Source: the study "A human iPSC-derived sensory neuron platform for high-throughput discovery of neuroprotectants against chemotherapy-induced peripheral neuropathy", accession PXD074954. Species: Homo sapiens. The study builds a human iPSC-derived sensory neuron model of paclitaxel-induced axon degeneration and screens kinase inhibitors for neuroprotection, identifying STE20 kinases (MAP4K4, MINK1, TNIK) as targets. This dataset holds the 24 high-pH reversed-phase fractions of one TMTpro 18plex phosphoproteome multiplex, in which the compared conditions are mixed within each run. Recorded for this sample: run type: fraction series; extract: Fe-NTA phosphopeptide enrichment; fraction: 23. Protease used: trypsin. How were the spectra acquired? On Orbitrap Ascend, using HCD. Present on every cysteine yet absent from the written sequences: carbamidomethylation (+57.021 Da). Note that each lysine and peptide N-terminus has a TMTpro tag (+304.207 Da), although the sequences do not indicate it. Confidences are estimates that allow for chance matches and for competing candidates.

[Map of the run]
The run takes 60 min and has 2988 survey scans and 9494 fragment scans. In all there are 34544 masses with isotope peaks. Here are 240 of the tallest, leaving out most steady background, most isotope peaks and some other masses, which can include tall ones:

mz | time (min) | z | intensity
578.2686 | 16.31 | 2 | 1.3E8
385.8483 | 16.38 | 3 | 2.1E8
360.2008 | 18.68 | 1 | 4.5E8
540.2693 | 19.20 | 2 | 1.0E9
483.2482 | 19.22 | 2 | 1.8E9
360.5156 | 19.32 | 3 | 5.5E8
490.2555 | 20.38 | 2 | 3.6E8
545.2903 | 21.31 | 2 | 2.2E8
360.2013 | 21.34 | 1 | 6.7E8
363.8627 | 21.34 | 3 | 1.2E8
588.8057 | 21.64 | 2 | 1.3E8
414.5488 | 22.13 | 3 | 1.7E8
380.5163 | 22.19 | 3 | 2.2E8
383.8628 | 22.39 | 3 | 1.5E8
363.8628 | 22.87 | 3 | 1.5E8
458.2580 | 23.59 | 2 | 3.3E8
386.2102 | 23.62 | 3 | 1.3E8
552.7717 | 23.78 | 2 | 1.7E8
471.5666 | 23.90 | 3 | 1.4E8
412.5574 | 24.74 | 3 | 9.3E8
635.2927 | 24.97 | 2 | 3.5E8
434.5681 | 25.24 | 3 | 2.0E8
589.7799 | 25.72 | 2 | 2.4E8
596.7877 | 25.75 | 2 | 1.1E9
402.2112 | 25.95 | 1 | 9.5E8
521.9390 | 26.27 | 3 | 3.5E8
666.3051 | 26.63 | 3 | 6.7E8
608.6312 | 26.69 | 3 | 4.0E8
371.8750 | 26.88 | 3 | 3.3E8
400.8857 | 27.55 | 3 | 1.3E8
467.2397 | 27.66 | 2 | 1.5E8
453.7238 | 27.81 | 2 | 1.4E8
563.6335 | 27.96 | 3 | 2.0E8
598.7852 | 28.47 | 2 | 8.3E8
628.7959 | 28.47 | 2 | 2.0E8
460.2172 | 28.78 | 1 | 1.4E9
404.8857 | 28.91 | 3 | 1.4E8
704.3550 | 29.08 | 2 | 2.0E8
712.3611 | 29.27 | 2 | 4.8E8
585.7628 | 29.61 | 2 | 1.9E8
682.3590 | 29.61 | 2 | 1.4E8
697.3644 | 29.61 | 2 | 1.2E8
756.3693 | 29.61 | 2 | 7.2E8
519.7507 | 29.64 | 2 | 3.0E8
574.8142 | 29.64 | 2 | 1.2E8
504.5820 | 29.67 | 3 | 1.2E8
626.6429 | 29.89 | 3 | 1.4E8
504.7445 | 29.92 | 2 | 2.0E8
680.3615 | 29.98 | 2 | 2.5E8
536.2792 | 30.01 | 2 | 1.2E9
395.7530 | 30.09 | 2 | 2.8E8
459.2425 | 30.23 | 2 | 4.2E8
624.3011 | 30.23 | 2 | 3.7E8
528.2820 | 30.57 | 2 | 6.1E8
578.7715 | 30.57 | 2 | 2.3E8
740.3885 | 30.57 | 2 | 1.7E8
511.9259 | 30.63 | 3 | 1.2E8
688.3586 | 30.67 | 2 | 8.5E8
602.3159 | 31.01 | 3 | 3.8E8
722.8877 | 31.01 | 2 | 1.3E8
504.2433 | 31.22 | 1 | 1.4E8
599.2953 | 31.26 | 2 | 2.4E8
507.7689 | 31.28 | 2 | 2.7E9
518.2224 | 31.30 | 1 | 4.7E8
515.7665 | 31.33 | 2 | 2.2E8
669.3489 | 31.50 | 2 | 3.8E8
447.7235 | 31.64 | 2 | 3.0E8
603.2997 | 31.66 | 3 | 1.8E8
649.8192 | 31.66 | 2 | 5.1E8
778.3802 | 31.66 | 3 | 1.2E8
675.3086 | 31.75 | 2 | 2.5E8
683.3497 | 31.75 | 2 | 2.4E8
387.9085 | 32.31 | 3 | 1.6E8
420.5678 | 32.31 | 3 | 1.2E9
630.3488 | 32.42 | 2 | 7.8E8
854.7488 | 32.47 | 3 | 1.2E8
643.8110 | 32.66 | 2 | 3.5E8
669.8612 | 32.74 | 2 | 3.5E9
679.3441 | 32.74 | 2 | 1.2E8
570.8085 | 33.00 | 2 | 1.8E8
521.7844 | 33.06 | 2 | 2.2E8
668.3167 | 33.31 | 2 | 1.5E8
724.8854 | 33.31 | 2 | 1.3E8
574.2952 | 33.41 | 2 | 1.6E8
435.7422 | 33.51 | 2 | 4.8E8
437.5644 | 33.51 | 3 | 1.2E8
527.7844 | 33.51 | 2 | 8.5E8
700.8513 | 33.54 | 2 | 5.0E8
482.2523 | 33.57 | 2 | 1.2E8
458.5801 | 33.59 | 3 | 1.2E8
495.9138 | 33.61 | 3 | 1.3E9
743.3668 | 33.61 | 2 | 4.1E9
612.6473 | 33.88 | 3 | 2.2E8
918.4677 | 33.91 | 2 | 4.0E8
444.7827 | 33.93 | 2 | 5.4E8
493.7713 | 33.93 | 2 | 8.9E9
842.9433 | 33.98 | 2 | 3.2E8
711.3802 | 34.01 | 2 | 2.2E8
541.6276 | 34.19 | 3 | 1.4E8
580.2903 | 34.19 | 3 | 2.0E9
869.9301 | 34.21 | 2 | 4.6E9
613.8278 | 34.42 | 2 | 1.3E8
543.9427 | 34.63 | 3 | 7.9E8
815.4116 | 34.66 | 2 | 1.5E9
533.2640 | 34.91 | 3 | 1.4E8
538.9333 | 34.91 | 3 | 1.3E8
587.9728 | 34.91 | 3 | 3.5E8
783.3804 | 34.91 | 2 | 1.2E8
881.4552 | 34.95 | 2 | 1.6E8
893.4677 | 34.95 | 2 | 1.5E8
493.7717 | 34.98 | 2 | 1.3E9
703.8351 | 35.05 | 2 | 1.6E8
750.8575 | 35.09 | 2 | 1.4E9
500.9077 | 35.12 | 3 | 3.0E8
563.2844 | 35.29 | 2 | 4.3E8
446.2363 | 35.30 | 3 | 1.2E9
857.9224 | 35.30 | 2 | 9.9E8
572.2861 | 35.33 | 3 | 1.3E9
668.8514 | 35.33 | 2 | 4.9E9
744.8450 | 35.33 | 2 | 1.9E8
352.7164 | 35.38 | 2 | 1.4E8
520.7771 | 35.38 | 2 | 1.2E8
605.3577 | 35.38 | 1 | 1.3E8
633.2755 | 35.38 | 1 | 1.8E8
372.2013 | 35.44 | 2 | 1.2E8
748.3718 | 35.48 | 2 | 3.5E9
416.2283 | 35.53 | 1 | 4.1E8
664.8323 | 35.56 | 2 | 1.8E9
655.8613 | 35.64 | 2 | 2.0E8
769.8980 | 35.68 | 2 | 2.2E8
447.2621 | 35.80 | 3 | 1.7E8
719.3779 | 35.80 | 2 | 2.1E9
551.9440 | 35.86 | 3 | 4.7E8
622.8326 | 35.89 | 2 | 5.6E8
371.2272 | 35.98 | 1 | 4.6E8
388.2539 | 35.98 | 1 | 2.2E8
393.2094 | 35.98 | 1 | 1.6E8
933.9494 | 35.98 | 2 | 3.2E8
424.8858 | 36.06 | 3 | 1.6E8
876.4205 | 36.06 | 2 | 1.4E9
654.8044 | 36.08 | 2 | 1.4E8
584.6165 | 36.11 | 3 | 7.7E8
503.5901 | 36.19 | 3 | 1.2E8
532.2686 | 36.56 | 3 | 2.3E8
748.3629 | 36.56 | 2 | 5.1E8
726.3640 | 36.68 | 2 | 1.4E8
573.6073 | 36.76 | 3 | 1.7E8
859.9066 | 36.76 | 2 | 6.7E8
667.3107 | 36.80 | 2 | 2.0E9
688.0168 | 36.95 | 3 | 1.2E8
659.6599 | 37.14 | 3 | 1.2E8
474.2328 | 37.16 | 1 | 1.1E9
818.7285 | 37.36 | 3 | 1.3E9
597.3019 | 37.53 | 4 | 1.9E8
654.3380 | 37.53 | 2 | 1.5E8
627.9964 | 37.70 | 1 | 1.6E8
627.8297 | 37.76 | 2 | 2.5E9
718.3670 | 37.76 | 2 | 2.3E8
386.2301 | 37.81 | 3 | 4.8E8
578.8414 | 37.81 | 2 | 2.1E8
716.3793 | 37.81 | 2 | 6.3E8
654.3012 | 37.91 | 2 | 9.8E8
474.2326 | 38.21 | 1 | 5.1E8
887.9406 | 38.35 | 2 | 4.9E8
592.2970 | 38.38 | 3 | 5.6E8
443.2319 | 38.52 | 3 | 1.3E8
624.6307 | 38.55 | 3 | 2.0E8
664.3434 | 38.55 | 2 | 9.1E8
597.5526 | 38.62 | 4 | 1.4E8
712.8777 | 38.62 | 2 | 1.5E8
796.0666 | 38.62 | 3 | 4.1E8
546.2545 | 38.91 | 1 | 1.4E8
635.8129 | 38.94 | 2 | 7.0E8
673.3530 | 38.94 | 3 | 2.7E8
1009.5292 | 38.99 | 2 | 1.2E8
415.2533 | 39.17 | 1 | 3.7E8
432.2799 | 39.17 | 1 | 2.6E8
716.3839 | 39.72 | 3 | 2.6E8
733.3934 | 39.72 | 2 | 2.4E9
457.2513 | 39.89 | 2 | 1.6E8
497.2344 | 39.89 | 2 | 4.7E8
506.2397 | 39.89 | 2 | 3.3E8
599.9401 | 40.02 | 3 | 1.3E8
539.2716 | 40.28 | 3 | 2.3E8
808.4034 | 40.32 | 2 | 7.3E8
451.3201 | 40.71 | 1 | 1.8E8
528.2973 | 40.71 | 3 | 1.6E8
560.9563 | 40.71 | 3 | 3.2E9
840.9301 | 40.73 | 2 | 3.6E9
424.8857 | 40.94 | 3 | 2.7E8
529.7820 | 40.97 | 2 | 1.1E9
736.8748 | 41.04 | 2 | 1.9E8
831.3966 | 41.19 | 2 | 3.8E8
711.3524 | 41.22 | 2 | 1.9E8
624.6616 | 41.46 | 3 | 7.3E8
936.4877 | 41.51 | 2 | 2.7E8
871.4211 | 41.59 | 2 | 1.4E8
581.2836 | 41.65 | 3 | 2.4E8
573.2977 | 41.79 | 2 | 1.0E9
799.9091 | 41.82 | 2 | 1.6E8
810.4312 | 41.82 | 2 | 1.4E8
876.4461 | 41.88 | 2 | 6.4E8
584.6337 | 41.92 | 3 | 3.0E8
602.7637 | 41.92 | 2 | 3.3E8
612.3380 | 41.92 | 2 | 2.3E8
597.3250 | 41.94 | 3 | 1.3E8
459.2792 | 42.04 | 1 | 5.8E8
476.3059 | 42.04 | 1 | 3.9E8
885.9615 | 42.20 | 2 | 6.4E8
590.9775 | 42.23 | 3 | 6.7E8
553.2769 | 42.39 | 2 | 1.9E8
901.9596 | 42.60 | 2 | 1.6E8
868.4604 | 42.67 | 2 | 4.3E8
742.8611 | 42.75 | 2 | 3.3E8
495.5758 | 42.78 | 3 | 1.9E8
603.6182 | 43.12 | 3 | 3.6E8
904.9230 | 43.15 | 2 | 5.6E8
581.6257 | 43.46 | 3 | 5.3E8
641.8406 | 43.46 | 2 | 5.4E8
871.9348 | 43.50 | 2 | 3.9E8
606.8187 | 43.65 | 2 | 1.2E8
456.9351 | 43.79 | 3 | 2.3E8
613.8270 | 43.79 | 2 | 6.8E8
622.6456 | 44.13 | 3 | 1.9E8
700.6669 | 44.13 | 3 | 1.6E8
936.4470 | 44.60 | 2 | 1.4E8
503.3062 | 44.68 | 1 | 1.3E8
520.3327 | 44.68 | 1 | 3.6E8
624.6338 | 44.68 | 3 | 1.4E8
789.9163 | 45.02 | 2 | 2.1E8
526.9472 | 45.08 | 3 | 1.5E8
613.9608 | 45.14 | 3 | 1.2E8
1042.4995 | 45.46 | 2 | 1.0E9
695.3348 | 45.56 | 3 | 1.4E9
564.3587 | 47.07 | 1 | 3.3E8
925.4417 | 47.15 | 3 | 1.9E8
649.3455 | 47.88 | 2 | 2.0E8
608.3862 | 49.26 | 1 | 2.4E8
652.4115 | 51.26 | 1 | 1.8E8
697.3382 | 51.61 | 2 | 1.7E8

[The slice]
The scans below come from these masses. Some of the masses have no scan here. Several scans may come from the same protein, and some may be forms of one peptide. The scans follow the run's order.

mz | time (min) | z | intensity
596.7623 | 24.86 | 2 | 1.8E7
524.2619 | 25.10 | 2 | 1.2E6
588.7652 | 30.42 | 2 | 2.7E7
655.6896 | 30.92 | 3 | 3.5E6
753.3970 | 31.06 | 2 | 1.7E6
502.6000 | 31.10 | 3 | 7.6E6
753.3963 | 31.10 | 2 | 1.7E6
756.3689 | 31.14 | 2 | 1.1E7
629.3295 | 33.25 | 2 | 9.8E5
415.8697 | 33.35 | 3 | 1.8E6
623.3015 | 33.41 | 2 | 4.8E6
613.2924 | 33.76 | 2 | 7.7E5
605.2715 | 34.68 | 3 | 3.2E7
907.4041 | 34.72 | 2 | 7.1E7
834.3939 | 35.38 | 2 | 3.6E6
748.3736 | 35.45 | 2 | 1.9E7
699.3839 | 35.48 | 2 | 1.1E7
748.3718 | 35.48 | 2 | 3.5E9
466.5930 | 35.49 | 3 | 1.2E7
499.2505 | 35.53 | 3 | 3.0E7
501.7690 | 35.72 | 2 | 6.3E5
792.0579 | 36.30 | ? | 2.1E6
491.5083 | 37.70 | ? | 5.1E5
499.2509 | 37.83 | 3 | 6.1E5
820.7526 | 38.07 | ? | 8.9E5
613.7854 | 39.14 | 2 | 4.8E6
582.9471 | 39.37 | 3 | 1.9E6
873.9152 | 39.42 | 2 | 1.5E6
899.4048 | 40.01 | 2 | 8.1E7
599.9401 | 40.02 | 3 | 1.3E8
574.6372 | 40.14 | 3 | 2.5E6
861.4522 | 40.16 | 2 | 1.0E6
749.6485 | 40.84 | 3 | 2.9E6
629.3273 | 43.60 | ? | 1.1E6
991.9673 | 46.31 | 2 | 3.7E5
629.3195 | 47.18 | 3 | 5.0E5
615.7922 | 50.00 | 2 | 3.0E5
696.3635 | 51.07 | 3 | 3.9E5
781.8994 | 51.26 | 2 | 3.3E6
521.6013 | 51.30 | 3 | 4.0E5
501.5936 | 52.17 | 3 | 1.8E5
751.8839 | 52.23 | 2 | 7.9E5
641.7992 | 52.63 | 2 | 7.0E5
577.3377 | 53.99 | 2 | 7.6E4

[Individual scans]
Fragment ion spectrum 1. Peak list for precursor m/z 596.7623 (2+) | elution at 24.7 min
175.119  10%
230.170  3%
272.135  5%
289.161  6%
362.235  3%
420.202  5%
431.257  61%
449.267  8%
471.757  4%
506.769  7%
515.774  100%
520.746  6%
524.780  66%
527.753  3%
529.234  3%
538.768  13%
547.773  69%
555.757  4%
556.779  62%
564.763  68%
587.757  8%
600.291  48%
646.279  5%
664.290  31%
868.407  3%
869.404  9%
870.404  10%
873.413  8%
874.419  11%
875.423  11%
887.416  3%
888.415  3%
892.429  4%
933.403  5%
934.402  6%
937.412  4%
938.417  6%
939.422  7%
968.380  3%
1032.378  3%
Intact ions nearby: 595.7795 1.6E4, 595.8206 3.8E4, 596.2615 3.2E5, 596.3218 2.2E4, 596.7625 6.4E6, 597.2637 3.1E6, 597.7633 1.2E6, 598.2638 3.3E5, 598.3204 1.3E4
Annotation:
175.119 y1
272.135 y2-NH3
289.161 y2
362.235 b1
420.202 y3
431.257 b2-H3PO4
529.234 b2
547.773 precursor-H3PO4++
564.763 precursor-CH4SO++
587.757 precursor-H2O++
600.291 y5-CH4SO
664.290 y5
Likeliest peptide: GS[+79.9663]PM[+15.9949]MNR 0.90; GS[+79.9663]PMM[+15.9949]NR 0.05
From: Nuclear receptor corepressor 1 (NCOR1, O75376)

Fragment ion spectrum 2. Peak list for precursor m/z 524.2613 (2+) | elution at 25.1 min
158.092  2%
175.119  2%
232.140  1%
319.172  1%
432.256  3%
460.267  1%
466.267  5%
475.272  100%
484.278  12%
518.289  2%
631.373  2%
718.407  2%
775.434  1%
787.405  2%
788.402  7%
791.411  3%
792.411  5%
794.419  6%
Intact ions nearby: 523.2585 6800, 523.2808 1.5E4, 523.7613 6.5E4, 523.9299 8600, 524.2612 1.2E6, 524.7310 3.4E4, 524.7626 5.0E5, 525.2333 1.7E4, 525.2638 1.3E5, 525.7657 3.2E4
Annotation:
158.092 y1-NH3
175.119 y1
232.140 y2
319.172 y3
432.256 y4
475.272 precursor-H3PO4++
518.289 b3-H3PO4
631.373 b4-H3PO4
718.407 b5-H3PO4
775.434 b6-H3PO4
Likeliest peptide: S[+79.9663]GSLSGR 0.60; SGS[+79.9663]LSGR 0.40
From: Serine/threonine-protein kinase N1 (PKN1, Q16512)

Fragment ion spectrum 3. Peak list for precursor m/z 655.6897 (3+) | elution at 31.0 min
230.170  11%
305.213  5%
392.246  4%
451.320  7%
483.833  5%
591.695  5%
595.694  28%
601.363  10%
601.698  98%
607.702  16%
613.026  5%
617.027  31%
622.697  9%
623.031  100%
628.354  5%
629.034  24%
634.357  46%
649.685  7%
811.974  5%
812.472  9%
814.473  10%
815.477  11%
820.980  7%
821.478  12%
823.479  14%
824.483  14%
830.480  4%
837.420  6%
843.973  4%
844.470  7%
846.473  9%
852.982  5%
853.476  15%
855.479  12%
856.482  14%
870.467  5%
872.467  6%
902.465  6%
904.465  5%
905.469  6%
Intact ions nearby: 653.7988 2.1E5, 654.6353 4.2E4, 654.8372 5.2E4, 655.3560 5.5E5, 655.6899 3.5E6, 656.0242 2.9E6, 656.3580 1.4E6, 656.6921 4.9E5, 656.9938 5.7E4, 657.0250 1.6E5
Annotation:
305.213 intact tag
392.246 b1
451.320 y1
623.031 precursor-H3PO4+++
634.357 precursor-CH4SO+++
649.685 precursor-H2O+++
837.420 b6-H3PO4
Likeliest peptide: STS[+79.9663]TSSM[+15.9949]KK 0.25; ST[+79.9663]STSSM[+15.9949]KK 0.25; STSTS[+79.9663]SM[+15.9949]KK 0.10; STSTSS[+79.9663]M[+15.9949]KK 0.10
From: Microtubule-associated protein 4 (MAP4, P27816), if the peptide is right

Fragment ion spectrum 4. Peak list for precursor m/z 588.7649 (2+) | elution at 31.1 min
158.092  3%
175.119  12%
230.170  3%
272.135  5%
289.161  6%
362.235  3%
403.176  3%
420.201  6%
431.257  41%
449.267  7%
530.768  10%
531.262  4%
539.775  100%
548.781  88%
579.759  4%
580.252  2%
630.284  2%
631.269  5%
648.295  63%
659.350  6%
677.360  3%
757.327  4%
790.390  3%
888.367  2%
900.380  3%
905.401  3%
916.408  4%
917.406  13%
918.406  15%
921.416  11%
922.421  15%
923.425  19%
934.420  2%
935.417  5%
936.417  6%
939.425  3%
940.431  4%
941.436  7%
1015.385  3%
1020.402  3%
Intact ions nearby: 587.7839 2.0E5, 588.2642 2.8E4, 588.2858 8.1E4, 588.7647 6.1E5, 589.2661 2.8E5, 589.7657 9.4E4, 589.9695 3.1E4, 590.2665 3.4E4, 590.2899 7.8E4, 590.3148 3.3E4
Compared with scan 1, the neutral mass is about 15.99 Da lighter. Shared peaks include that scan's b1, y1, y2 and y3. Shifted by that mass: scan 1's y5 to 648.295.
Annotation:
158.092 y1-NH3
175.119 y1
272.135 y2-NH3
289.161 y2
362.235 b1
403.176 y3-NH3
420.201 y3
431.257 b2-H3PO4
539.775 precursor-H3PO4++
579.759 precursor-H2O++
580.252 precursor-NH3++
631.269 y5-NH3
648.295 y5
659.350 b4-H3PO4
757.327 b4
790.390 b5-H3PO4
888.367 b5
Likeliest peptide: GS[+79.9663]PMMNR 0.99
From: Nuclear receptor corepressor 1 (NCOR1, O75376)

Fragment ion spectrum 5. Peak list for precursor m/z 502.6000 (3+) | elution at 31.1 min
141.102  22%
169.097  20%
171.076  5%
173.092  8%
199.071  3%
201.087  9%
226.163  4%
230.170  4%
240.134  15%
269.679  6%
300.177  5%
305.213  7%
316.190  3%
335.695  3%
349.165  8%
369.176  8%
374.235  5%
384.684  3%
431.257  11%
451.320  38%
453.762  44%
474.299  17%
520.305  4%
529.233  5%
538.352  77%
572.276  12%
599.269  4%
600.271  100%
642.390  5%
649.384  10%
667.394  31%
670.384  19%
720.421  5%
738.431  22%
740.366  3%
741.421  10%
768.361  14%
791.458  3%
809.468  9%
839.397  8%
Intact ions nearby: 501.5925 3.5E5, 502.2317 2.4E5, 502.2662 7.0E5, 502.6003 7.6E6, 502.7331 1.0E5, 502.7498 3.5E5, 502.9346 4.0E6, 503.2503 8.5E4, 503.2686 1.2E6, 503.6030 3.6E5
Annotation:
141.102 int(AP-CO)
169.097 int(AP)
173.092 int(AE-CO)
201.087 int(AE)
226.163 y1++
240.134 int(APA)
269.679 y2++
305.213 intact tag
369.176 int(PAAE)
431.257 b2-H3PO4
451.320 y1
453.762 y6++
529.233 b2
538.352 y2
572.276 a3
600.271 b3
649.384 y3-H2O
667.394 y3
670.384 b5-H3PO4
720.421 y4-H2O
738.431 y4
740.366 a5
741.421 b6-H3PO4
768.361 b5
791.458 y5-H2O
809.468 y5
839.397 b6
Likeliest peptide: S[+79.9663]GAPAAESK 0.99
From: 14 kDa phosphohistidine phosphatase (PHPT1, Q9NRX4)

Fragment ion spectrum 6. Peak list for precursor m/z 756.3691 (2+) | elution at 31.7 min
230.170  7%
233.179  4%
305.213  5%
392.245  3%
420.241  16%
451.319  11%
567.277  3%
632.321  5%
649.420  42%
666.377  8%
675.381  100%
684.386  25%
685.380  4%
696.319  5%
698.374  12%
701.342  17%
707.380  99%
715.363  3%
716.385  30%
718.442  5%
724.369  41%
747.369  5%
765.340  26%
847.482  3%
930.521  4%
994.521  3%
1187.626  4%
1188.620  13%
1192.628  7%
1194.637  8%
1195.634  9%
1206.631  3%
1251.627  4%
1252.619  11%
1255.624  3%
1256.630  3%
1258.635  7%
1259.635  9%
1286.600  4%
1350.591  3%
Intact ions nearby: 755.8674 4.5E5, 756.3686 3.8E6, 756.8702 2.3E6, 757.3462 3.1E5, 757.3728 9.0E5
Annotation:
305.213 intact tag
392.245 a1
420.241 b1
451.319 y1
567.277 b2
632.321 b3-CH4SO
649.420 y3
696.319 b3
707.380 precursor-H3PO4++
718.442 y4-H3PO4
724.369 precursor-CH4SO++
747.369 precursor-H2O++
765.340 b4-H3PO4
847.482 y5-H3PO4
994.521 y6-H3PO4
Likeliest peptide: DM[+15.9949]ES[+79.9663]PTK 0.99
From: Microtubule-associated protein 4 (MAP4, P27816)

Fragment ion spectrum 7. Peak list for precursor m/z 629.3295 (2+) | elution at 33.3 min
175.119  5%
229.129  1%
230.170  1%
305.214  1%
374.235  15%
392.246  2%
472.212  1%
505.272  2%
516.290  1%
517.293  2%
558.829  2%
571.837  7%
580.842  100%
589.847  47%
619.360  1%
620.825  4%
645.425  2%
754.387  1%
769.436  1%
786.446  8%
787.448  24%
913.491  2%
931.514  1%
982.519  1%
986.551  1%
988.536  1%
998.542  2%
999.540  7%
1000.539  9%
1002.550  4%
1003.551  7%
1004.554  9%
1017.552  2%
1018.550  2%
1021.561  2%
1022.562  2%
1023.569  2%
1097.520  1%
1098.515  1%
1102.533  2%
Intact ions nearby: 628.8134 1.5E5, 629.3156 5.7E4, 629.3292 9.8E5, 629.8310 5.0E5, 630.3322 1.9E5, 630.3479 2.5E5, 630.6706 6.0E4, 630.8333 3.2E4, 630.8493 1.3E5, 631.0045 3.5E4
Annotation:
175.119 y1
229.129 y2-NH3
305.214 intact tag
505.272 y5
620.825 precursor-NH3++
Likeliest peptide: LPAS[+79.9663]TSAAR 0.40
From: Tau-tubulin kinase 1 (TTBK1, Q5TCY1), if the peptide is right

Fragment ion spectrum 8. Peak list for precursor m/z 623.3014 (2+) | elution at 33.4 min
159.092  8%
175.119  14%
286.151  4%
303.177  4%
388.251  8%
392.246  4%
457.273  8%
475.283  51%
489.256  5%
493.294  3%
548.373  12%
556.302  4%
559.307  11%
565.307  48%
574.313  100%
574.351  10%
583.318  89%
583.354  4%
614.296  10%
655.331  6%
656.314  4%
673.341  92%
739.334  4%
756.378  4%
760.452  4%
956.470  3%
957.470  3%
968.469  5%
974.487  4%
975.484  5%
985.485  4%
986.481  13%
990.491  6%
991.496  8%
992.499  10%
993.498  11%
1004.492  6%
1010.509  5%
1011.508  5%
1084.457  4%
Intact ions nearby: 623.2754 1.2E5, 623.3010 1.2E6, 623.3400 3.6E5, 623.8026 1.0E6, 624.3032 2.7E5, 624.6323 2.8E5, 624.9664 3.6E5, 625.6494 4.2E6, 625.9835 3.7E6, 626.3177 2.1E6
Annotation:
159.092 immonium W
175.119 y1
286.151 y2-NH3
303.177 y2
392.246 b1
475.283 b2-H3PO4
489.256 y3
574.313 precursor-H3PO4++
614.296 precursor-H2O++
655.331 y5-H2O
656.314 y5-NH3
673.341 y5
739.334 b4-H2O
756.378 y6-H3PO4
Likeliest peptide: ST[+79.9663]PSWQR 0.99
From: Signal-induced proliferation-associated 1-like protein 1 (SIPA1L1, O43166)

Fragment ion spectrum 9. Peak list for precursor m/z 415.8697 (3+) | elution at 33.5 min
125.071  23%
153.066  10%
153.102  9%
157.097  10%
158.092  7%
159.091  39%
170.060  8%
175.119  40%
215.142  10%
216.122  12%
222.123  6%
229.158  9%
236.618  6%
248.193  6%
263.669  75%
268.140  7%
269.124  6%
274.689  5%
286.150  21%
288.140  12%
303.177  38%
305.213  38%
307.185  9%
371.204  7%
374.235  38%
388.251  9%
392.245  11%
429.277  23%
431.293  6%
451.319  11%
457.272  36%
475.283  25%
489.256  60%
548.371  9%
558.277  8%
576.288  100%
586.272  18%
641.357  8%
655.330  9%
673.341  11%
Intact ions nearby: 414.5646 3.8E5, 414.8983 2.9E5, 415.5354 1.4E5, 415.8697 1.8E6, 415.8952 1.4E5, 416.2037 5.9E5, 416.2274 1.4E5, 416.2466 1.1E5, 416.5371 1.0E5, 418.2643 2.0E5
Same neutral mass as scan 8, at another charge and at about the same time. Recurring here: that scan's b1, y1, y2, y3 and y5.
Annotation:
158.092 y1-NH3
159.091 immonium W
175.119 y1
236.618 y3-NH3++
286.150 y2-NH3
303.177 y2
305.213 intact tag
392.245 b1
475.283 b2-H3PO4
489.256 y3
558.277 y4-H2O
576.288 y4
655.330 y5-H2O
673.341 y5
Likeliest peptide: ST[+79.9663]PSWQR 0.85; S[+79.9663]TPSWQR 0.15
From: Signal-induced proliferation-associated 1-like protein 1 (SIPA1L1, O43166)

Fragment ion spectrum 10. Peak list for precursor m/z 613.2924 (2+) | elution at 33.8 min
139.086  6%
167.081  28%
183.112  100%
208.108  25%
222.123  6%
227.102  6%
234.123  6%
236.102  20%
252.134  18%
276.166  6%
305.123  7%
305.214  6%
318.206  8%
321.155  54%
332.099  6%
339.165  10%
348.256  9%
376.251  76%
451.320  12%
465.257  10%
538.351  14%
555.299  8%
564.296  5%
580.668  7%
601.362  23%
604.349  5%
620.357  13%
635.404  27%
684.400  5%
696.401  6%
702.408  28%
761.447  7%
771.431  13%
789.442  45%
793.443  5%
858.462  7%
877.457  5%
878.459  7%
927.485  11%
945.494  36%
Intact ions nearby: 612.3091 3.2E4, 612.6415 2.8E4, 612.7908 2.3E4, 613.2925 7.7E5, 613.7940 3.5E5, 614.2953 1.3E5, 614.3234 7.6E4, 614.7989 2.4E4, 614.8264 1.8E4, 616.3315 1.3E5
Annotation: -
Likeliest peptide: no confident match

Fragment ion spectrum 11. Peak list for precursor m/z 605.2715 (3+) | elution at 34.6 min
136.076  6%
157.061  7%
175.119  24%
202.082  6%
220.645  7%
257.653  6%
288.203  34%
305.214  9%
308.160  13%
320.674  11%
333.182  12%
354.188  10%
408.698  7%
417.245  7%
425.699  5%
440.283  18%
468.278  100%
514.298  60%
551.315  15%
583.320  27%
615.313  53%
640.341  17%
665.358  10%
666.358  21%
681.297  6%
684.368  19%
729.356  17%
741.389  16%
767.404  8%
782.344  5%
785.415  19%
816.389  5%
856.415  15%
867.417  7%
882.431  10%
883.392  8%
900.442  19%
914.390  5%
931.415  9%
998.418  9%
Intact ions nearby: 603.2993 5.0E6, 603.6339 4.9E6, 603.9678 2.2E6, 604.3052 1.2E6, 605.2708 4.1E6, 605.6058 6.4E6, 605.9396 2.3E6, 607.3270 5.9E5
Annotation:
136.076 immonium Y
175.119 y1
202.082 int(NS)
257.653 y4++
288.203 y2
305.214 intact tag
417.245 y3
440.283 a1
468.278 b1
514.298 y4
551.315 b2-CH4SO
583.320 y5-H3PO4
615.313 b2
665.358 b3-CH4SO
681.297 y5
684.368 y6-H3PO4
729.356 b3
782.344 y6
785.415 y7-H3PO4
816.389 b4
867.417 b5-CH4SO
883.392 y7
900.442 y8-H3PO4
914.390 b5-NH3
931.415 b5
998.418 y8
Likeliest peptide: YM[+15.9949]NSDTTS[+79.9663]PELR 0.99
From: Paired amphipathic helix protein Sin3a (SIN3A, Q96ST3)

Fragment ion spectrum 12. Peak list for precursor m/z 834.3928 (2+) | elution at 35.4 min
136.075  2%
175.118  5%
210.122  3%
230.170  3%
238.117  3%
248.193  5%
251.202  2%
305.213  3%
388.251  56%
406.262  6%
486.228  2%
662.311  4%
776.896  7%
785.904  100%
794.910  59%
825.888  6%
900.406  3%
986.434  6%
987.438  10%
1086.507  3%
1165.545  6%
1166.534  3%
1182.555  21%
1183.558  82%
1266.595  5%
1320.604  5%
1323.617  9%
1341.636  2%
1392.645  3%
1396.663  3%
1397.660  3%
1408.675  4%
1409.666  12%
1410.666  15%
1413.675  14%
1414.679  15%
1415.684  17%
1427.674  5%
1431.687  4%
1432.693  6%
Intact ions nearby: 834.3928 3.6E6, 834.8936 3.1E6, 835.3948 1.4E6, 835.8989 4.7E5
Annotation:
136.075 immonium Y
175.118 y1
305.213 intact tag
486.228 b1
825.888 precursor-NH3++
986.434 y8
1165.545 y10-NH3
1182.555 y10
Likeliest peptide: T[+79.9663]PVSYQNTMSR 0.90
From: Nuclear receptor corepressor 1 (NCOR1, O75376)

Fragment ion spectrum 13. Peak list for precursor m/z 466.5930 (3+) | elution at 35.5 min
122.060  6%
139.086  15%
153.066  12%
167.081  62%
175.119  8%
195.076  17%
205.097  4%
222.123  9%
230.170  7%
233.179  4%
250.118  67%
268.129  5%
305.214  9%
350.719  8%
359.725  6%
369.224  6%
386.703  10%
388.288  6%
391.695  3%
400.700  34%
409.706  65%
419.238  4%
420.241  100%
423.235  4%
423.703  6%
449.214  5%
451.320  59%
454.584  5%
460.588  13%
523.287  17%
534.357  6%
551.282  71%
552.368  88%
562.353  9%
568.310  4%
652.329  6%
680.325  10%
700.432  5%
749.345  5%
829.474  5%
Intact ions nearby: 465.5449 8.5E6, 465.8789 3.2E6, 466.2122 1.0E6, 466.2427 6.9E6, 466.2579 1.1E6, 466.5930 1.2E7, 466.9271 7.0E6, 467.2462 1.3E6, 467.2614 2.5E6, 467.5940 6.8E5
Annotation:
139.086 int(S[-18.0106]P-CO)
167.081 int(S[-18.0106]P)
250.118 int(S[-18.0106]PT-H2O)
268.129 int(S[-18.0106]PT)
305.214 intact tag
350.719 y4-H2O++
359.725 y4++
420.241 b1
451.320 y1
460.588 precursor-H2O+++
523.287 a2
534.357 y2-H2O
551.282 b2
552.368 y2
652.329 a3
680.325 b3
700.432 y4-H2O
749.345 b4
829.474 y5-H2O
Likeliest peptide: DMES[-18.0106]PTK 0.85
From: Microtubule-associated protein 4 (MAP4, P27816)

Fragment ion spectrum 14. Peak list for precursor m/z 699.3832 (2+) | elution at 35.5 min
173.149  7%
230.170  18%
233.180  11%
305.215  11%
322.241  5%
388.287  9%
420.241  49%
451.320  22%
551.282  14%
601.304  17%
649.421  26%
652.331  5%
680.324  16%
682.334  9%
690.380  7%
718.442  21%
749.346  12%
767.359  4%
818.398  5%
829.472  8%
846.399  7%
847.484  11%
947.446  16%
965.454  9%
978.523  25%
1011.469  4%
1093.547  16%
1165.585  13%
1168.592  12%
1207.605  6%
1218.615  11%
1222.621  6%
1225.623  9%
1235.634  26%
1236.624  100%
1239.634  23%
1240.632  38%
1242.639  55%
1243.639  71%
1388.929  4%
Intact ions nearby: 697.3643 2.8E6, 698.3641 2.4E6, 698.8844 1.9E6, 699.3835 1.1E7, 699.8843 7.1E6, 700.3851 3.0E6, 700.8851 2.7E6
The same neutral mass as scan 13, at another charge and at about the same time. The peaks in common include that scan's b1, b2, b3, b4 and y1.
Annotation:
305.215 intact tag
420.241 b1
451.320 y1
551.282 b2
649.421 y3
652.331 a3
680.324 b3
690.380 precursor-H2O++
718.442 y4
749.346 b4
818.398 a5
829.472 y5-H2O
846.399 b5
847.484 y5
947.446 b6
978.523 y6
Likeliest peptide: DMES[-18.0106]PTK 0.90
From: Microtubule-associated protein 4 (MAP4, P27816)

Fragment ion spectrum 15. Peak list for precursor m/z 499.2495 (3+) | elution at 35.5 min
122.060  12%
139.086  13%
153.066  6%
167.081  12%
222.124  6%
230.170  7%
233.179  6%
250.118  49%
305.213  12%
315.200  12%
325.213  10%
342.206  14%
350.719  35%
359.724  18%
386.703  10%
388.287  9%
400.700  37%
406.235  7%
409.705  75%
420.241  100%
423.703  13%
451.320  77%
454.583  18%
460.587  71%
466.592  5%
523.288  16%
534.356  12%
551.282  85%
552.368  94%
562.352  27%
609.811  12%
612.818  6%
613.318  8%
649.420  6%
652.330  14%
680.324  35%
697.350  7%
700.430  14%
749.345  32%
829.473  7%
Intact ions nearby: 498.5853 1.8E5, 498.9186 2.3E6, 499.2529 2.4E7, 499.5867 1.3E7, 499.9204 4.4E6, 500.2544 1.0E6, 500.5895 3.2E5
Compared with scan 6, this peptide measures about 16.00 Da lighter. The peaks in common include scan 6's b1, y1 and y3. Shifted by that mass: that scan's b2 to 551.282, b3 to 680.324.
Annotation:
305.213 intact tag
325.213 y3++
359.724 y4-H3PO4++
420.241 b1
451.320 y1
466.592 precursor-H3PO4+++
523.288 a2
534.356 y2-H2O
551.282 b2
552.368 y2
649.420 y3
652.330 a3
680.324 b3
749.345 b4-H3PO4
Likeliest peptide: DMES[+79.9663]PTK 0.99
From: Microtubule-associated protein 4 (MAP4, P27816)

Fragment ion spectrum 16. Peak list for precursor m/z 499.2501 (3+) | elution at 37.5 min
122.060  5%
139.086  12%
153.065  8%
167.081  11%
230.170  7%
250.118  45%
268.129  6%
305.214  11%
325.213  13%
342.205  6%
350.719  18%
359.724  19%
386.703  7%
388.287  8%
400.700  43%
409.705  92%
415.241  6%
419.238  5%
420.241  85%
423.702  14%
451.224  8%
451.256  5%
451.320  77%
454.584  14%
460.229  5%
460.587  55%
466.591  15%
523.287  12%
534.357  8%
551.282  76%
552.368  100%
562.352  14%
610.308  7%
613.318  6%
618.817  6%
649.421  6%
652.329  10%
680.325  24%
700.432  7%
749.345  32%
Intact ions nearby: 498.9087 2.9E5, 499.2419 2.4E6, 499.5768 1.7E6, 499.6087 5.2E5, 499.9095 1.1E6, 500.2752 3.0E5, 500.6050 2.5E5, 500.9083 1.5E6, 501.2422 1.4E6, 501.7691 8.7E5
The same precursor as scan 15, but 2 min later. Shared peaks include scan 15's b1, b2, b3, y1, y2, y3 and y3++.
Annotation:
305.214 intact tag
325.213 y3++
359.724 y4-H3PO4++
420.241 b1
451.320 y1
466.591 precursor-H3PO4+++
523.287 a2
534.357 y2-H2O
551.282 b2
552.368 y2
649.421 y3
652.329 a3
680.325 b3
749.345 b4-H3PO4
Likeliest peptide: DMES[+79.9663]PTK 0.99
From: Microtubule-associated protein 4 (MAP4, P27816)

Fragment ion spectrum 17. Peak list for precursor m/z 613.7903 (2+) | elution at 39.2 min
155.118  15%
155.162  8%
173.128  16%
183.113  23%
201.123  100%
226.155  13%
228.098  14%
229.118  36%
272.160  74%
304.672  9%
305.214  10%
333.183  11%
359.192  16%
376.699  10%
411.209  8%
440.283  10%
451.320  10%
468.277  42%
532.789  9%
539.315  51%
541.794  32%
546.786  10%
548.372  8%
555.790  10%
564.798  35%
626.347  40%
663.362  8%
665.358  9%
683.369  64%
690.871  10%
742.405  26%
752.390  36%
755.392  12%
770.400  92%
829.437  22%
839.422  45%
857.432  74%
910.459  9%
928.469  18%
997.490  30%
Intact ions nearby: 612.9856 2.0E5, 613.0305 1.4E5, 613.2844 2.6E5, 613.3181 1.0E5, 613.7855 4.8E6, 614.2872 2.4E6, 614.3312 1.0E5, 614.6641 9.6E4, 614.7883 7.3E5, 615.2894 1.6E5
Annotation:
201.123 y2-H3PO4
272.160 y3-H3PO4
305.214 intact tag
359.192 y4-H3PO4
440.283 a1
468.277 b1
539.315 b2
564.798 precursor-H3PO4++
626.347 b3
665.358 b4-H2O
683.369 b4
742.405 a5
752.390 b5-H2O
770.400 b5
829.437 a6
839.422 b6-H2O
857.432 b6
910.459 b7-H2O
928.469 b7
997.490 b8-H3PO4
Likeliest peptide: YASGSSAS[+79.9663]L 0.90
From: Plectin (PLEC, Q15149)

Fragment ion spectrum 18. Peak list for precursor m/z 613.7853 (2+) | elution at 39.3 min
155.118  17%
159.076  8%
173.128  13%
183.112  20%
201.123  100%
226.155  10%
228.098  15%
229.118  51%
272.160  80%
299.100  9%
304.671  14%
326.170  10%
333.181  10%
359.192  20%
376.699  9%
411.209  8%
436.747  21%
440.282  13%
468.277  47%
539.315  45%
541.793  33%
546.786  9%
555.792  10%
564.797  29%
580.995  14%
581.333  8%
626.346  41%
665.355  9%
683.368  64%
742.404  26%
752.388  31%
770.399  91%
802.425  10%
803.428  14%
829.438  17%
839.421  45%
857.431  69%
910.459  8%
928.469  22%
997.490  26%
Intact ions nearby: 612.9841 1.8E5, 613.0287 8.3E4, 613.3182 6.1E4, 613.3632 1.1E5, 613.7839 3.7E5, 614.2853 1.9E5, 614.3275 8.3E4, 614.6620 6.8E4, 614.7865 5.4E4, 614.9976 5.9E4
Same precursor as scan 17 and at about the same time. Shared peaks include that scan's b1, b2, b3, b4, b5, b6 and b7.
Annotation:
159.076 int(AS)
201.123 y2-H3PO4
272.160 y3-H3PO4
299.100 y2
359.192 y4-H3PO4
440.282 a1
468.277 b1
539.315 b2
564.797 precursor-H3PO4++
626.346 b3
665.355 b4-H2O
683.368 b4
742.404 a5
752.388 b5-H2O
770.399 b5
829.438 a6
839.421 b6-H2O
857.431 b6
910.459 b7-H2O
928.469 b7
997.490 b8-H3PO4
Likeliest peptide: YASGSSAS[+79.9663]L 0.99
From: Plectin (PLEC, Q15149)

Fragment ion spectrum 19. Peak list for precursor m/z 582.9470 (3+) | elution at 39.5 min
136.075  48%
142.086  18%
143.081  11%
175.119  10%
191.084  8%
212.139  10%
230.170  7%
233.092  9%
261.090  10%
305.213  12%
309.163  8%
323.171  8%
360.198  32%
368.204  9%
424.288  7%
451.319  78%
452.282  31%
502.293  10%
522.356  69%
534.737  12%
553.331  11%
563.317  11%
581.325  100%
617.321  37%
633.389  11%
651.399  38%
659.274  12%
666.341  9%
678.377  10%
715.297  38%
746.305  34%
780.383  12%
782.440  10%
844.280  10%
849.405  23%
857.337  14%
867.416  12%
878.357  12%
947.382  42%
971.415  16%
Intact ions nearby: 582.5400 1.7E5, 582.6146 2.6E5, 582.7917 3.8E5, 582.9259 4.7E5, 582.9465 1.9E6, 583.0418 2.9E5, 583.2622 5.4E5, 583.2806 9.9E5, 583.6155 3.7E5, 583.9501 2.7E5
Annotation:
136.075 immonium Y
261.090 int(ME)
305.213 intact tag
451.319 y1
502.293 b3-H3PO4
522.356 y2
617.321 b4-H3PO4
633.389 y3-H2O
651.399 y3
715.297 b4
780.383 b5-H3PO4
782.440 y4
867.416 b6-H3PO4
878.357 b5
947.382 b6-H2O
Likeliest peptide: GS[+79.9663]ADYSMEAK 0.99
From: Transducin-like enhancer protein 3 (TLE3, Q04726)

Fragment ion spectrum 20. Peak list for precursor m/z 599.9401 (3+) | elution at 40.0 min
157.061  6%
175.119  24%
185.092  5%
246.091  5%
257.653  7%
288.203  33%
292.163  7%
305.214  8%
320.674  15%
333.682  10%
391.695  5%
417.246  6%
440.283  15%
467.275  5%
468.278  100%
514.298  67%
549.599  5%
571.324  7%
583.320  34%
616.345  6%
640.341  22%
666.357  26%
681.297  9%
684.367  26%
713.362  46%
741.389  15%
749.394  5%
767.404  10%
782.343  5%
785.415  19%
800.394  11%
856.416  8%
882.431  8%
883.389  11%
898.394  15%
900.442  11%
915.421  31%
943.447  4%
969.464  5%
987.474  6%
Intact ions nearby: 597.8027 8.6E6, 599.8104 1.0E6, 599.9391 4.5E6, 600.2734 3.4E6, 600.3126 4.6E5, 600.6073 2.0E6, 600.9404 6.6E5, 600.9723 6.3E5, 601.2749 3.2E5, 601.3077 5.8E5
Relative to scan 11, this peptide measures about 15.99 Da lighter. Recurring here: scan 11's y1, y2, y3, y4, y4++, y5, y6 and y7. Shifted by that mass: scan 11's b3 to 713.362, b4 to 800.394, b5 to 915.421.
Annotation:
175.119 y1
246.091 int(MN)
257.653 y4++
288.203 y2
292.163 y5-H3PO4++
305.214 intact tag
417.246 y3
440.283 a1
468.278 b1
514.298 y4
571.324 a2
583.320 y5-H3PO4
681.297 y5
684.367 y6-H3PO4
713.362 b3
782.343 y6
785.415 y7-H3PO4
800.394 b4
883.389 y7
898.394 b5-NH3
900.442 y8-H3PO4
915.421 b5
987.474 y9-H3PO4
Likeliest peptide: YMNSDTTS[+79.9663]PELR 0.99
From: Paired amphipathic helix protein Sin3a (SIN3A, Q96ST3)

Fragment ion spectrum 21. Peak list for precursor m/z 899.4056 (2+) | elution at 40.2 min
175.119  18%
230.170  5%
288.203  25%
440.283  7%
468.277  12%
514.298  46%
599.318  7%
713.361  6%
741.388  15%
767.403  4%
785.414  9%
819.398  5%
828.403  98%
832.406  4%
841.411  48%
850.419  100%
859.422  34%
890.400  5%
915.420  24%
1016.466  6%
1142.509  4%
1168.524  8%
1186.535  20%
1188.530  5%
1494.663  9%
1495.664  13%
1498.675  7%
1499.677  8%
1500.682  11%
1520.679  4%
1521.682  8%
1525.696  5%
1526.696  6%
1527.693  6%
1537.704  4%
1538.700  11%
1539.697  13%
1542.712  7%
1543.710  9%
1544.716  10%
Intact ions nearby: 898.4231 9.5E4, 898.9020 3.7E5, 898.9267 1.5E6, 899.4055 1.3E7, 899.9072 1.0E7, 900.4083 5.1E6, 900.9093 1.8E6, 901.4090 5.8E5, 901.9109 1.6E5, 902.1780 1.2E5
The same neutral mass as scan 20, in a different charge state and at about the same time. Shared peaks include that scan's b1, b3, b5, y1, y2 and y4.
Annotation:
175.119 y1
288.203 y2
440.283 a1
468.277 b1
514.298 y4
599.318 b2
713.361 b3
785.414 y7-H3PO4
850.419 precursor-H3PO4++
890.400 precursor-H2O++
915.420 b5
1016.466 b6
1186.535 b8-H3PO4
Likeliest peptide: YMNSDTTS[+79.9663]PELR 0.95
From: Paired amphipathic helix protein Sin3a (SIN3A, Q96ST3)

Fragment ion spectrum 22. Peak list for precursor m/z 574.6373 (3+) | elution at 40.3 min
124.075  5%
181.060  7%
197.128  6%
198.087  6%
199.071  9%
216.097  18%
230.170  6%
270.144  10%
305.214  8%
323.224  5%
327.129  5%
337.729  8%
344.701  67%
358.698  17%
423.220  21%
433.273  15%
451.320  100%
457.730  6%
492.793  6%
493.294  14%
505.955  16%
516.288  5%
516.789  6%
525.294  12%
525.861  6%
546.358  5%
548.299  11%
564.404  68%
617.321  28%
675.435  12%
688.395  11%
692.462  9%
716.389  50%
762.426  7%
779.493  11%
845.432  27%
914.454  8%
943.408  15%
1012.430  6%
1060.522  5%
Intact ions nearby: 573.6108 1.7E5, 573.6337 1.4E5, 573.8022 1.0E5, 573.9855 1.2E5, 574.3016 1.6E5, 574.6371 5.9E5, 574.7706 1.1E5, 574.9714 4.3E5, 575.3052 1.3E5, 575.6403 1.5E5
Annotation:
198.087 int(SQ-H2O)
216.097 int(SQ)
305.214 intact tag
433.273 b1
451.320 y1
548.299 b2
564.404 y2
617.321 b3-H3PO4
675.435 y3-NH3
692.462 y3
716.389 b4-H3PO4
779.493 y4
845.432 b5-H3PO4
943.408 b5
1012.430 b6-H2O
1060.522 b7-H3PO4
Likeliest peptide: QDS[+79.9663]VESQLK 0.99
From: EEIG family member 2 (EEIG2, Q5T8I3)

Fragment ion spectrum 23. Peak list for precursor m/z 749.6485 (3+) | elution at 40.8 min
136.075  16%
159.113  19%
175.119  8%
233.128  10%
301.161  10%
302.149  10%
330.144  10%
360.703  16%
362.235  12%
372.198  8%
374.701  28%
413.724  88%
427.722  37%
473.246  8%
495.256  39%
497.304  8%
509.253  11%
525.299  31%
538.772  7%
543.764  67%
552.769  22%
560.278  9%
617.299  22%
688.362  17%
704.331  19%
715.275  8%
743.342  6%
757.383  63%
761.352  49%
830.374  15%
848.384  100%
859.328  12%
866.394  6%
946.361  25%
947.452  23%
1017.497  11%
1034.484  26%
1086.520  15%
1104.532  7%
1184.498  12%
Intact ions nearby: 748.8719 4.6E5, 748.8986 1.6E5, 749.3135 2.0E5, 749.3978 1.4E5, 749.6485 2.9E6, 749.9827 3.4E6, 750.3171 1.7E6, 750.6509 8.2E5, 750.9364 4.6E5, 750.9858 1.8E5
Annotation:
136.075 immonium Y
175.119 y1
301.161 y3-H3PO4
362.235 b1
372.198 y4-H3PO4
473.246 y5-H3PO4
497.304 a2
525.299 b2
560.278 y6-H3PO4
617.299 y7-H3PO4
688.362 b3
704.331 y8-H3PO4
715.275 y7
757.383 b4-H3PO4
761.352 y9-H3PO4
848.384 y10-H3PO4
859.328 y9
946.361 y10
947.452 y11-H3PO4
1017.497 b6-H3PO4
1034.484 y12-H3PO4
1104.532 b7-H3PO4
1184.498 b7-H2O
Likeliest peptide: GYYS[+79.9663]PYSVSGSGSTAGS[+79.9663]R 0.95
From: Plectin (PLEC, Q15149)

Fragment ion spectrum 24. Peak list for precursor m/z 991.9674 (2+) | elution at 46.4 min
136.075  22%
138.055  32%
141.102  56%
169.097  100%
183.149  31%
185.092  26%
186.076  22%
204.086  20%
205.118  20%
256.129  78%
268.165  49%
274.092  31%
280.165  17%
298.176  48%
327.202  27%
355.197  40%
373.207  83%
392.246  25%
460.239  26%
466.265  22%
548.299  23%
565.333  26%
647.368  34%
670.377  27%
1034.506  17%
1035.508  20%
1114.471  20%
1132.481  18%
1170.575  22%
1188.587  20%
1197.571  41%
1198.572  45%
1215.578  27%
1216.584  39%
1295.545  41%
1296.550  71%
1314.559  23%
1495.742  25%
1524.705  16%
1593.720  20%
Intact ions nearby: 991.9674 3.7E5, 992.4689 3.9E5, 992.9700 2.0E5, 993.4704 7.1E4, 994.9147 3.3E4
Annotation:
136.075 immonium Y
205.118 y2
256.129 int(SPA)
268.165 int(PAV)
280.165 int(PIS-H2O)
298.176 int(PIS)
355.197 y4-H2O
373.207 y4
392.246 b1
460.239 y5
466.265 int(PISPA)
548.299 b3-H3PO4
565.333 int(PISPAV)
647.368 b4-H3PO4
670.377 y7
1132.481 b9-H2O
1215.578 b10-H3PO4
1216.584 b10-H3PO4 isotope
1295.545 b10-H2O
Likeliest peptide: SSS[+79.9663]VGSSSSYPISPAVS 0.25; SSSVGS[+79.9663]SSSYPISPAVS 0.20; SSSVGSS[+79.9663]SSYPISPAVS 0.20; SS[+79.9663]SVGSSSSYPISPAVS 0.15
From: Plectin (PLEC, Q15149), if the peptide is right

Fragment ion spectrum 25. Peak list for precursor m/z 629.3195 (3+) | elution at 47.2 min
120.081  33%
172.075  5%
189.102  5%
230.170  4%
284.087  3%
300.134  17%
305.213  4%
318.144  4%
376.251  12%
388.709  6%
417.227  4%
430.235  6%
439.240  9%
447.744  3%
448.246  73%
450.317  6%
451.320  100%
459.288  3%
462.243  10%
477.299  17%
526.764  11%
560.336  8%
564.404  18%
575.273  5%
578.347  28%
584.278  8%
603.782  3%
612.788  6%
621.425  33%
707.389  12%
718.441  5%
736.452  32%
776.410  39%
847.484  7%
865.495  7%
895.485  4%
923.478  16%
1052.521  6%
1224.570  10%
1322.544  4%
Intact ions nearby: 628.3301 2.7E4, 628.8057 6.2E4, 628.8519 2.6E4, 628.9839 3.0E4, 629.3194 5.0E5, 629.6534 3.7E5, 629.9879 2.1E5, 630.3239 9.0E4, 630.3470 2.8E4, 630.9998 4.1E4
Annotation:
120.081 immonium F
305.213 intact tag
376.251 b1
451.320 y1
459.288 b2-H2O
477.299 b2
560.336 b3-H2O
564.404 y2
578.347 b3
621.425 y3
707.389 b4
718.441 y4-H2O
736.452 y4
776.410 b5-H3PO4
847.484 y5-H2O
865.495 y5
923.478 b6-H3PO4
1052.521 b7-H3PO4
1224.570 b9-H3PO4
1322.544 b9
Likeliest peptide: ATTES[+79.9663]FEDGLK 0.99
From: Nuclear receptor corepressor 1 (NCOR1, O75376)

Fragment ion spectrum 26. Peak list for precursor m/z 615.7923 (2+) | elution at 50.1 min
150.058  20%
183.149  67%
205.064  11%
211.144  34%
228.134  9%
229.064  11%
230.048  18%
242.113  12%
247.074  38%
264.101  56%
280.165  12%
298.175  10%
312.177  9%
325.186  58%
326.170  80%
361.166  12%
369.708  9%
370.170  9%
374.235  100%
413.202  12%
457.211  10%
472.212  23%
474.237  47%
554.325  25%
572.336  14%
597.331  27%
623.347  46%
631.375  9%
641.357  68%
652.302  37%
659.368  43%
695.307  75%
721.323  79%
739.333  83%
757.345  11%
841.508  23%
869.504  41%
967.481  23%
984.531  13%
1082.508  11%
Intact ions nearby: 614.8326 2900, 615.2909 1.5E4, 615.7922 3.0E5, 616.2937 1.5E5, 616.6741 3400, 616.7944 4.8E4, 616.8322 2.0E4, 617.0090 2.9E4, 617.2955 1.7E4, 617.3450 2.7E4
Annotation:
150.058 y1
247.074 y2-NH3
264.101 y2
280.165 int(SPL-H2O)
298.175 int(SPL)
325.186 int(PLN)
457.211 y4-NH3
472.212 b1
474.237 y4
572.336 b3-H3PO4
652.302 b3-H2O
659.368 b4-H3PO4
739.333 b4-H2O
757.345 b4
869.504 b6-H3PO4
967.481 b6
Likeliest peptide: S[+79.9663]PTSPLNM 0.99
From: SWI/SNF-related matrix-associated actin-dependent regulator of chromatin subfamily A member 1 (SMARCA1, P28370)

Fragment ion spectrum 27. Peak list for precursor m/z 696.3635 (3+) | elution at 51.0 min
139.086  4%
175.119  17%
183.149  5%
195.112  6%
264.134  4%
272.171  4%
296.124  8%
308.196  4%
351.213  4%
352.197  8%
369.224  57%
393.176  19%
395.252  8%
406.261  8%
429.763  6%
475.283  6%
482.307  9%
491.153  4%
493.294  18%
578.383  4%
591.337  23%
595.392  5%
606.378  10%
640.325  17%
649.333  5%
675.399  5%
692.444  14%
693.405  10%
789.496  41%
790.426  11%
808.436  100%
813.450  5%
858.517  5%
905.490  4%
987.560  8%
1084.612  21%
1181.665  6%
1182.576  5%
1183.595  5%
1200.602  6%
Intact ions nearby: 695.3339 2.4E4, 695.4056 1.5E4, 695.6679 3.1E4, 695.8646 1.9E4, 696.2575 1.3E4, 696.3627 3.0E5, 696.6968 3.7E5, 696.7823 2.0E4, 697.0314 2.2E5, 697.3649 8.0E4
Annotation:
175.119 y1
195.112 int(PP)
272.171 y2
308.196 int(PPL)
351.213 y3-H2O
352.197 y3-NH3
369.224 y3
395.252 y7++
406.261 b1
429.763 y8-H3PO4++
475.283 b2-H2O
482.307 y4
491.153 int(PPES[+79.9663])
493.294 b2
578.383 a3
591.337 y11-H3PO4++
595.392 y5
606.378 b3
640.325 y11++
675.399 b4-H2O
692.444 y6
693.405 b4
789.496 y7
790.426 b5-H2O
808.436 b5
858.517 y8-H3PO4
905.490 b6
987.560 y9-H3PO4
1084.612 y10-H3PO4
1181.665 y11-H3PO4
1200.602 b9-H3PO4
Likeliest peptide: TSISDPPES[+79.9663]PPLLPPR 0.99
From: Son of sevenless homolog 1 (SOS1, Q07889)

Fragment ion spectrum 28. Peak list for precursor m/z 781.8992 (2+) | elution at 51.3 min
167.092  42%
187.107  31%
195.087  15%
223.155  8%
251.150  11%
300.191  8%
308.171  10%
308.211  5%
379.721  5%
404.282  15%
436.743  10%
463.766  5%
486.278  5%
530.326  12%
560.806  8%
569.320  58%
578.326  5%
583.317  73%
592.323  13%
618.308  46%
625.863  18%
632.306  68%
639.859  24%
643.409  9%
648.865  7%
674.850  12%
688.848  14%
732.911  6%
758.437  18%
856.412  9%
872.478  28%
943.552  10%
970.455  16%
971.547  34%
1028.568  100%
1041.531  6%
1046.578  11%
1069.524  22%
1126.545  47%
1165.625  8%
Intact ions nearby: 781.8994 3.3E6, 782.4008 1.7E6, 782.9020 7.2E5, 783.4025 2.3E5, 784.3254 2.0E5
Annotation:
167.092 int(GH-CO)
187.107 y2
195.087 int(GH)
223.155 int(HL-CO)
251.150 int(HL)
300.191 y3
308.171 int(GHL)
404.282 b1
530.326 b3-H3PO4
583.317 b9-H3PO4++
632.306 b9++
639.859 b10-H3PO4++
643.409 b4-H3PO4
688.848 b10++
732.911 precursor-H3PO4++
758.437 b5-H3PO4
856.412 b5
872.478 b6-H3PO4
970.455 b6
971.547 b7-H3PO4
1028.568 b8-H3PO4
1041.531 a7
1069.524 b7
1126.545 b8
1165.625 b9-H3PO4
Likeliest peptide: VGS[+79.9663]LDNVGHLPA 0.99
From: Microtubule-associated protein 4 (MAP4, P27816)

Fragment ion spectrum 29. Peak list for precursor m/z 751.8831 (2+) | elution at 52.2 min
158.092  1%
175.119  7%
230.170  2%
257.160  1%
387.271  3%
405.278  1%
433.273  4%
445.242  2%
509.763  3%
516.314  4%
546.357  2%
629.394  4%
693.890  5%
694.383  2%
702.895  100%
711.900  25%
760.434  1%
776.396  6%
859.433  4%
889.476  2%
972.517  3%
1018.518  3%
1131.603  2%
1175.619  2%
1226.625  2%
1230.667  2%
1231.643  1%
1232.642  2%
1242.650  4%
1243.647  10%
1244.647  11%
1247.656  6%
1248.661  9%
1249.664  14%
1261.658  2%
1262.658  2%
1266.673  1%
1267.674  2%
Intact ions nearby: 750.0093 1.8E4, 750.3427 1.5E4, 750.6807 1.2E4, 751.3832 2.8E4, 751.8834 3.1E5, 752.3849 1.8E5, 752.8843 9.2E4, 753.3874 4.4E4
Annotation:
158.092 y1-NH3
175.119 y1
257.160 y2-NH3
387.271 y3
405.278 a1
433.273 b1
516.314 y4
546.357 b2
629.394 b3-H3PO4
702.895 precursor-H3PO4++
760.434 b4-H3PO4
776.396 y6
859.433 y7-H3PO4
889.476 b5-H3PO4
972.517 y8-H3PO4
1018.518 b6-H3PO4
1131.603 b7-H3PO4
1230.667 b8-H3PO4
Likeliest peptide: QIT[+79.9663]MEELVR 0.99
From: Plectin (PLEC, Q15149)

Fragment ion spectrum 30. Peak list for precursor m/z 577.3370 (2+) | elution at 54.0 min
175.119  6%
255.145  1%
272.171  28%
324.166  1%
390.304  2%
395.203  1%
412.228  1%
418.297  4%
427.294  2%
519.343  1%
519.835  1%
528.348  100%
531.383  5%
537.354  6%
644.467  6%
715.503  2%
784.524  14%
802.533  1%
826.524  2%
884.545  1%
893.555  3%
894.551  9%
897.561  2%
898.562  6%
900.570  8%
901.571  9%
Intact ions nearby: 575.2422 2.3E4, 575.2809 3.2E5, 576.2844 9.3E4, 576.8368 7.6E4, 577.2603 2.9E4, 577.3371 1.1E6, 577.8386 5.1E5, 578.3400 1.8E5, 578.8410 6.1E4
Annotation:
175.119 y1
255.145 y2-NH3
272.171 y2
390.304 a1
412.228 y4-H3PO4
418.297 b1
528.348 precursor-H3PO4++
531.383 b2
644.467 b3
715.503 b4
784.524 b5-H3PO4
Likeliest peptide: LLLAS[+79.9663]PR 0.95
From: Kinesin-like protein KIF26B (KIF26B, Q2KJY2) (or a close relative)

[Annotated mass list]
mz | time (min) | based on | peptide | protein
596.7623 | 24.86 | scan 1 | GS[+79.9663]PM[+15.9949]MNR (site uncertain) | NCOR1
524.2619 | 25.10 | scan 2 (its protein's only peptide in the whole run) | S[+79.9663]GSLSGR (site uncertain) | PKN1 (rests on one peptide)
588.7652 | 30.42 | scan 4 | GS[+79.9663]PMMNR | NCOR1
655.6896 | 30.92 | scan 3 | STS[+79.9663]TSSM[+15.9949]KK (only a guess) | MAP4, if the peptide is right
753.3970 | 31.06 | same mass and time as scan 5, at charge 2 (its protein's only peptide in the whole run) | S[+79.9663]GAPAAESK | PHPT1 (rests on one peptide)
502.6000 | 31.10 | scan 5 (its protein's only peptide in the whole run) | S[+79.9663]GAPAAESK | PHPT1 (rests on one peptide)
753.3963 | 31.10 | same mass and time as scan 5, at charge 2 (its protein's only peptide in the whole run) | S[+79.9663]GAPAAESK | PHPT1 (rests on one peptide)
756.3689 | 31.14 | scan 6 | DM[+15.9949]ES[+79.9663]PTK | MAP4
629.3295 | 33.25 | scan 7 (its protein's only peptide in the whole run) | LPAS[+79.9663]TSAAR (only a guess) | TTBK1, if the peptide is right (rests on one peptide)
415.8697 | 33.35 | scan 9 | ST[+79.9663]PSWQR (site uncertain) | SIPA1L1
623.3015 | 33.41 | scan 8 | ST[+79.9663]PSWQR | SIPA1L1
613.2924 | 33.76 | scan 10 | unknown | -
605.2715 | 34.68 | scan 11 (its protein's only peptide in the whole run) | YM[+15.9949]NSDTTS[+79.9663]PELR | SIN3A (rests on one peptide)
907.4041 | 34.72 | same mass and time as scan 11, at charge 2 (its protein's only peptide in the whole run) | YM[+15.9949]NSDTTS[+79.9663]PELR | SIN3A (rests on one peptide)
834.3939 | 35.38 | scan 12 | T[+79.9663]PVSYQNTMSR | NCOR1
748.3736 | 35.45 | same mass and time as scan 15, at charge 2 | DMES[+79.9663]PTK | MAP4
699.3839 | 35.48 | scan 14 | DMES[-18.0106]PTK | MAP4
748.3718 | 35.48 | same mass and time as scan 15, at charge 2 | DMES[+79.9663]PTK | MAP4
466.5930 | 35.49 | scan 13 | DMES[-18.0106]PTK | MAP4
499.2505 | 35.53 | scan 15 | DMES[+79.9663]PTK | MAP4
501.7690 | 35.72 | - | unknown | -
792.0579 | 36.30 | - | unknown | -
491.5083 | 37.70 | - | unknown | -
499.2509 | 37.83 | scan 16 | DMES[+79.9663]PTK | MAP4
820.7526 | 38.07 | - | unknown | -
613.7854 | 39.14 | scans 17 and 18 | YASGSSAS[+79.9663]L | PLEC
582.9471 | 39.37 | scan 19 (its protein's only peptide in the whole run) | GS[+79.9663]ADYSMEAK | TLE3 (rests on one peptide)
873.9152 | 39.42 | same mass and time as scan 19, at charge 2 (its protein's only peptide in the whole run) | GS[+79.9663]ADYSMEAK | TLE3 (rests on one peptide)
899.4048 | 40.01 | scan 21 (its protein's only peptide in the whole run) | YMNSDTTS[+79.9663]PELR | SIN3A (rests on one peptide)
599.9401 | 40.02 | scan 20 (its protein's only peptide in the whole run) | YMNSDTTS[+79.9663]PELR | SIN3A (rests on one peptide)
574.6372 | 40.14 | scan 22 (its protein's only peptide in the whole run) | QDS[+79.9663]VESQLK | EEIG2 (rests on one peptide)
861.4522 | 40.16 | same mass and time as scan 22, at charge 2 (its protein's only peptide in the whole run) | QDS[+79.9663]VESQLK | EEIG2 (rests on one peptide)
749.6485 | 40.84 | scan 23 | GYYS[+79.9663]PYSVSGSGSTAGS[+79.9663]R | PLEC
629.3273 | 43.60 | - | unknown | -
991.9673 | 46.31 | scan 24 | SSS[+79.9663]VGSSSSYPISPAVS (only a guess) | PLEC, if the peptide is right
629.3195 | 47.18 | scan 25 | ATTES[+79.9663]FEDGLK | NCOR1
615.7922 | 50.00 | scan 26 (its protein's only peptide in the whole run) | S[+79.9663]PTSPLNM | SMARCA1 (rests on one peptide)
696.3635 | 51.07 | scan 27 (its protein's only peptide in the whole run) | TSISDPPES[+79.9663]PPLLPPR | SOS1 (rests on one peptide)
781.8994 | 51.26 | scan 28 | VGS[+79.9663]LDNVGHLPA | MAP4
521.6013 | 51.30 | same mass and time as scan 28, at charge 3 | VGS[+79.9663]LDNVGHLPA | MAP4
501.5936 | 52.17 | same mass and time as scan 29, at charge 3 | QIT[+79.9663]MEELVR | PLEC
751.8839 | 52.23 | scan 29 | QIT[+79.9663]MEELVR | PLEC
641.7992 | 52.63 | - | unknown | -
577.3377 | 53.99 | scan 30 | LLLAS[+79.9663]PR | KIF26B (or a close relative)

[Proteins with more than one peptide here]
- Scans 1, 4, 12 and 25: 3 peptides of Nuclear receptor corepressor 1 (NCOR1, O75376). These scans cover residues 1303-1313 and 1484-1501 of its 2440 residues.
- Scans 6, 13, 14, 15, 16 and 28: 2 peptides of Microtubule-associated protein 4 (MAP4, P27816). These scans cover residues 277-283 and 1071-1082 of its 1152 residues. Scan 3 may belong here too.
- Scans 17, 18, 23 and 29: 3 peptides of Plectin (PLEC, Q15149). These scans cover residues 4028-4036, 4610-4627 and 4668-4676 of its 4684 residues. Scan 24 may belong here too.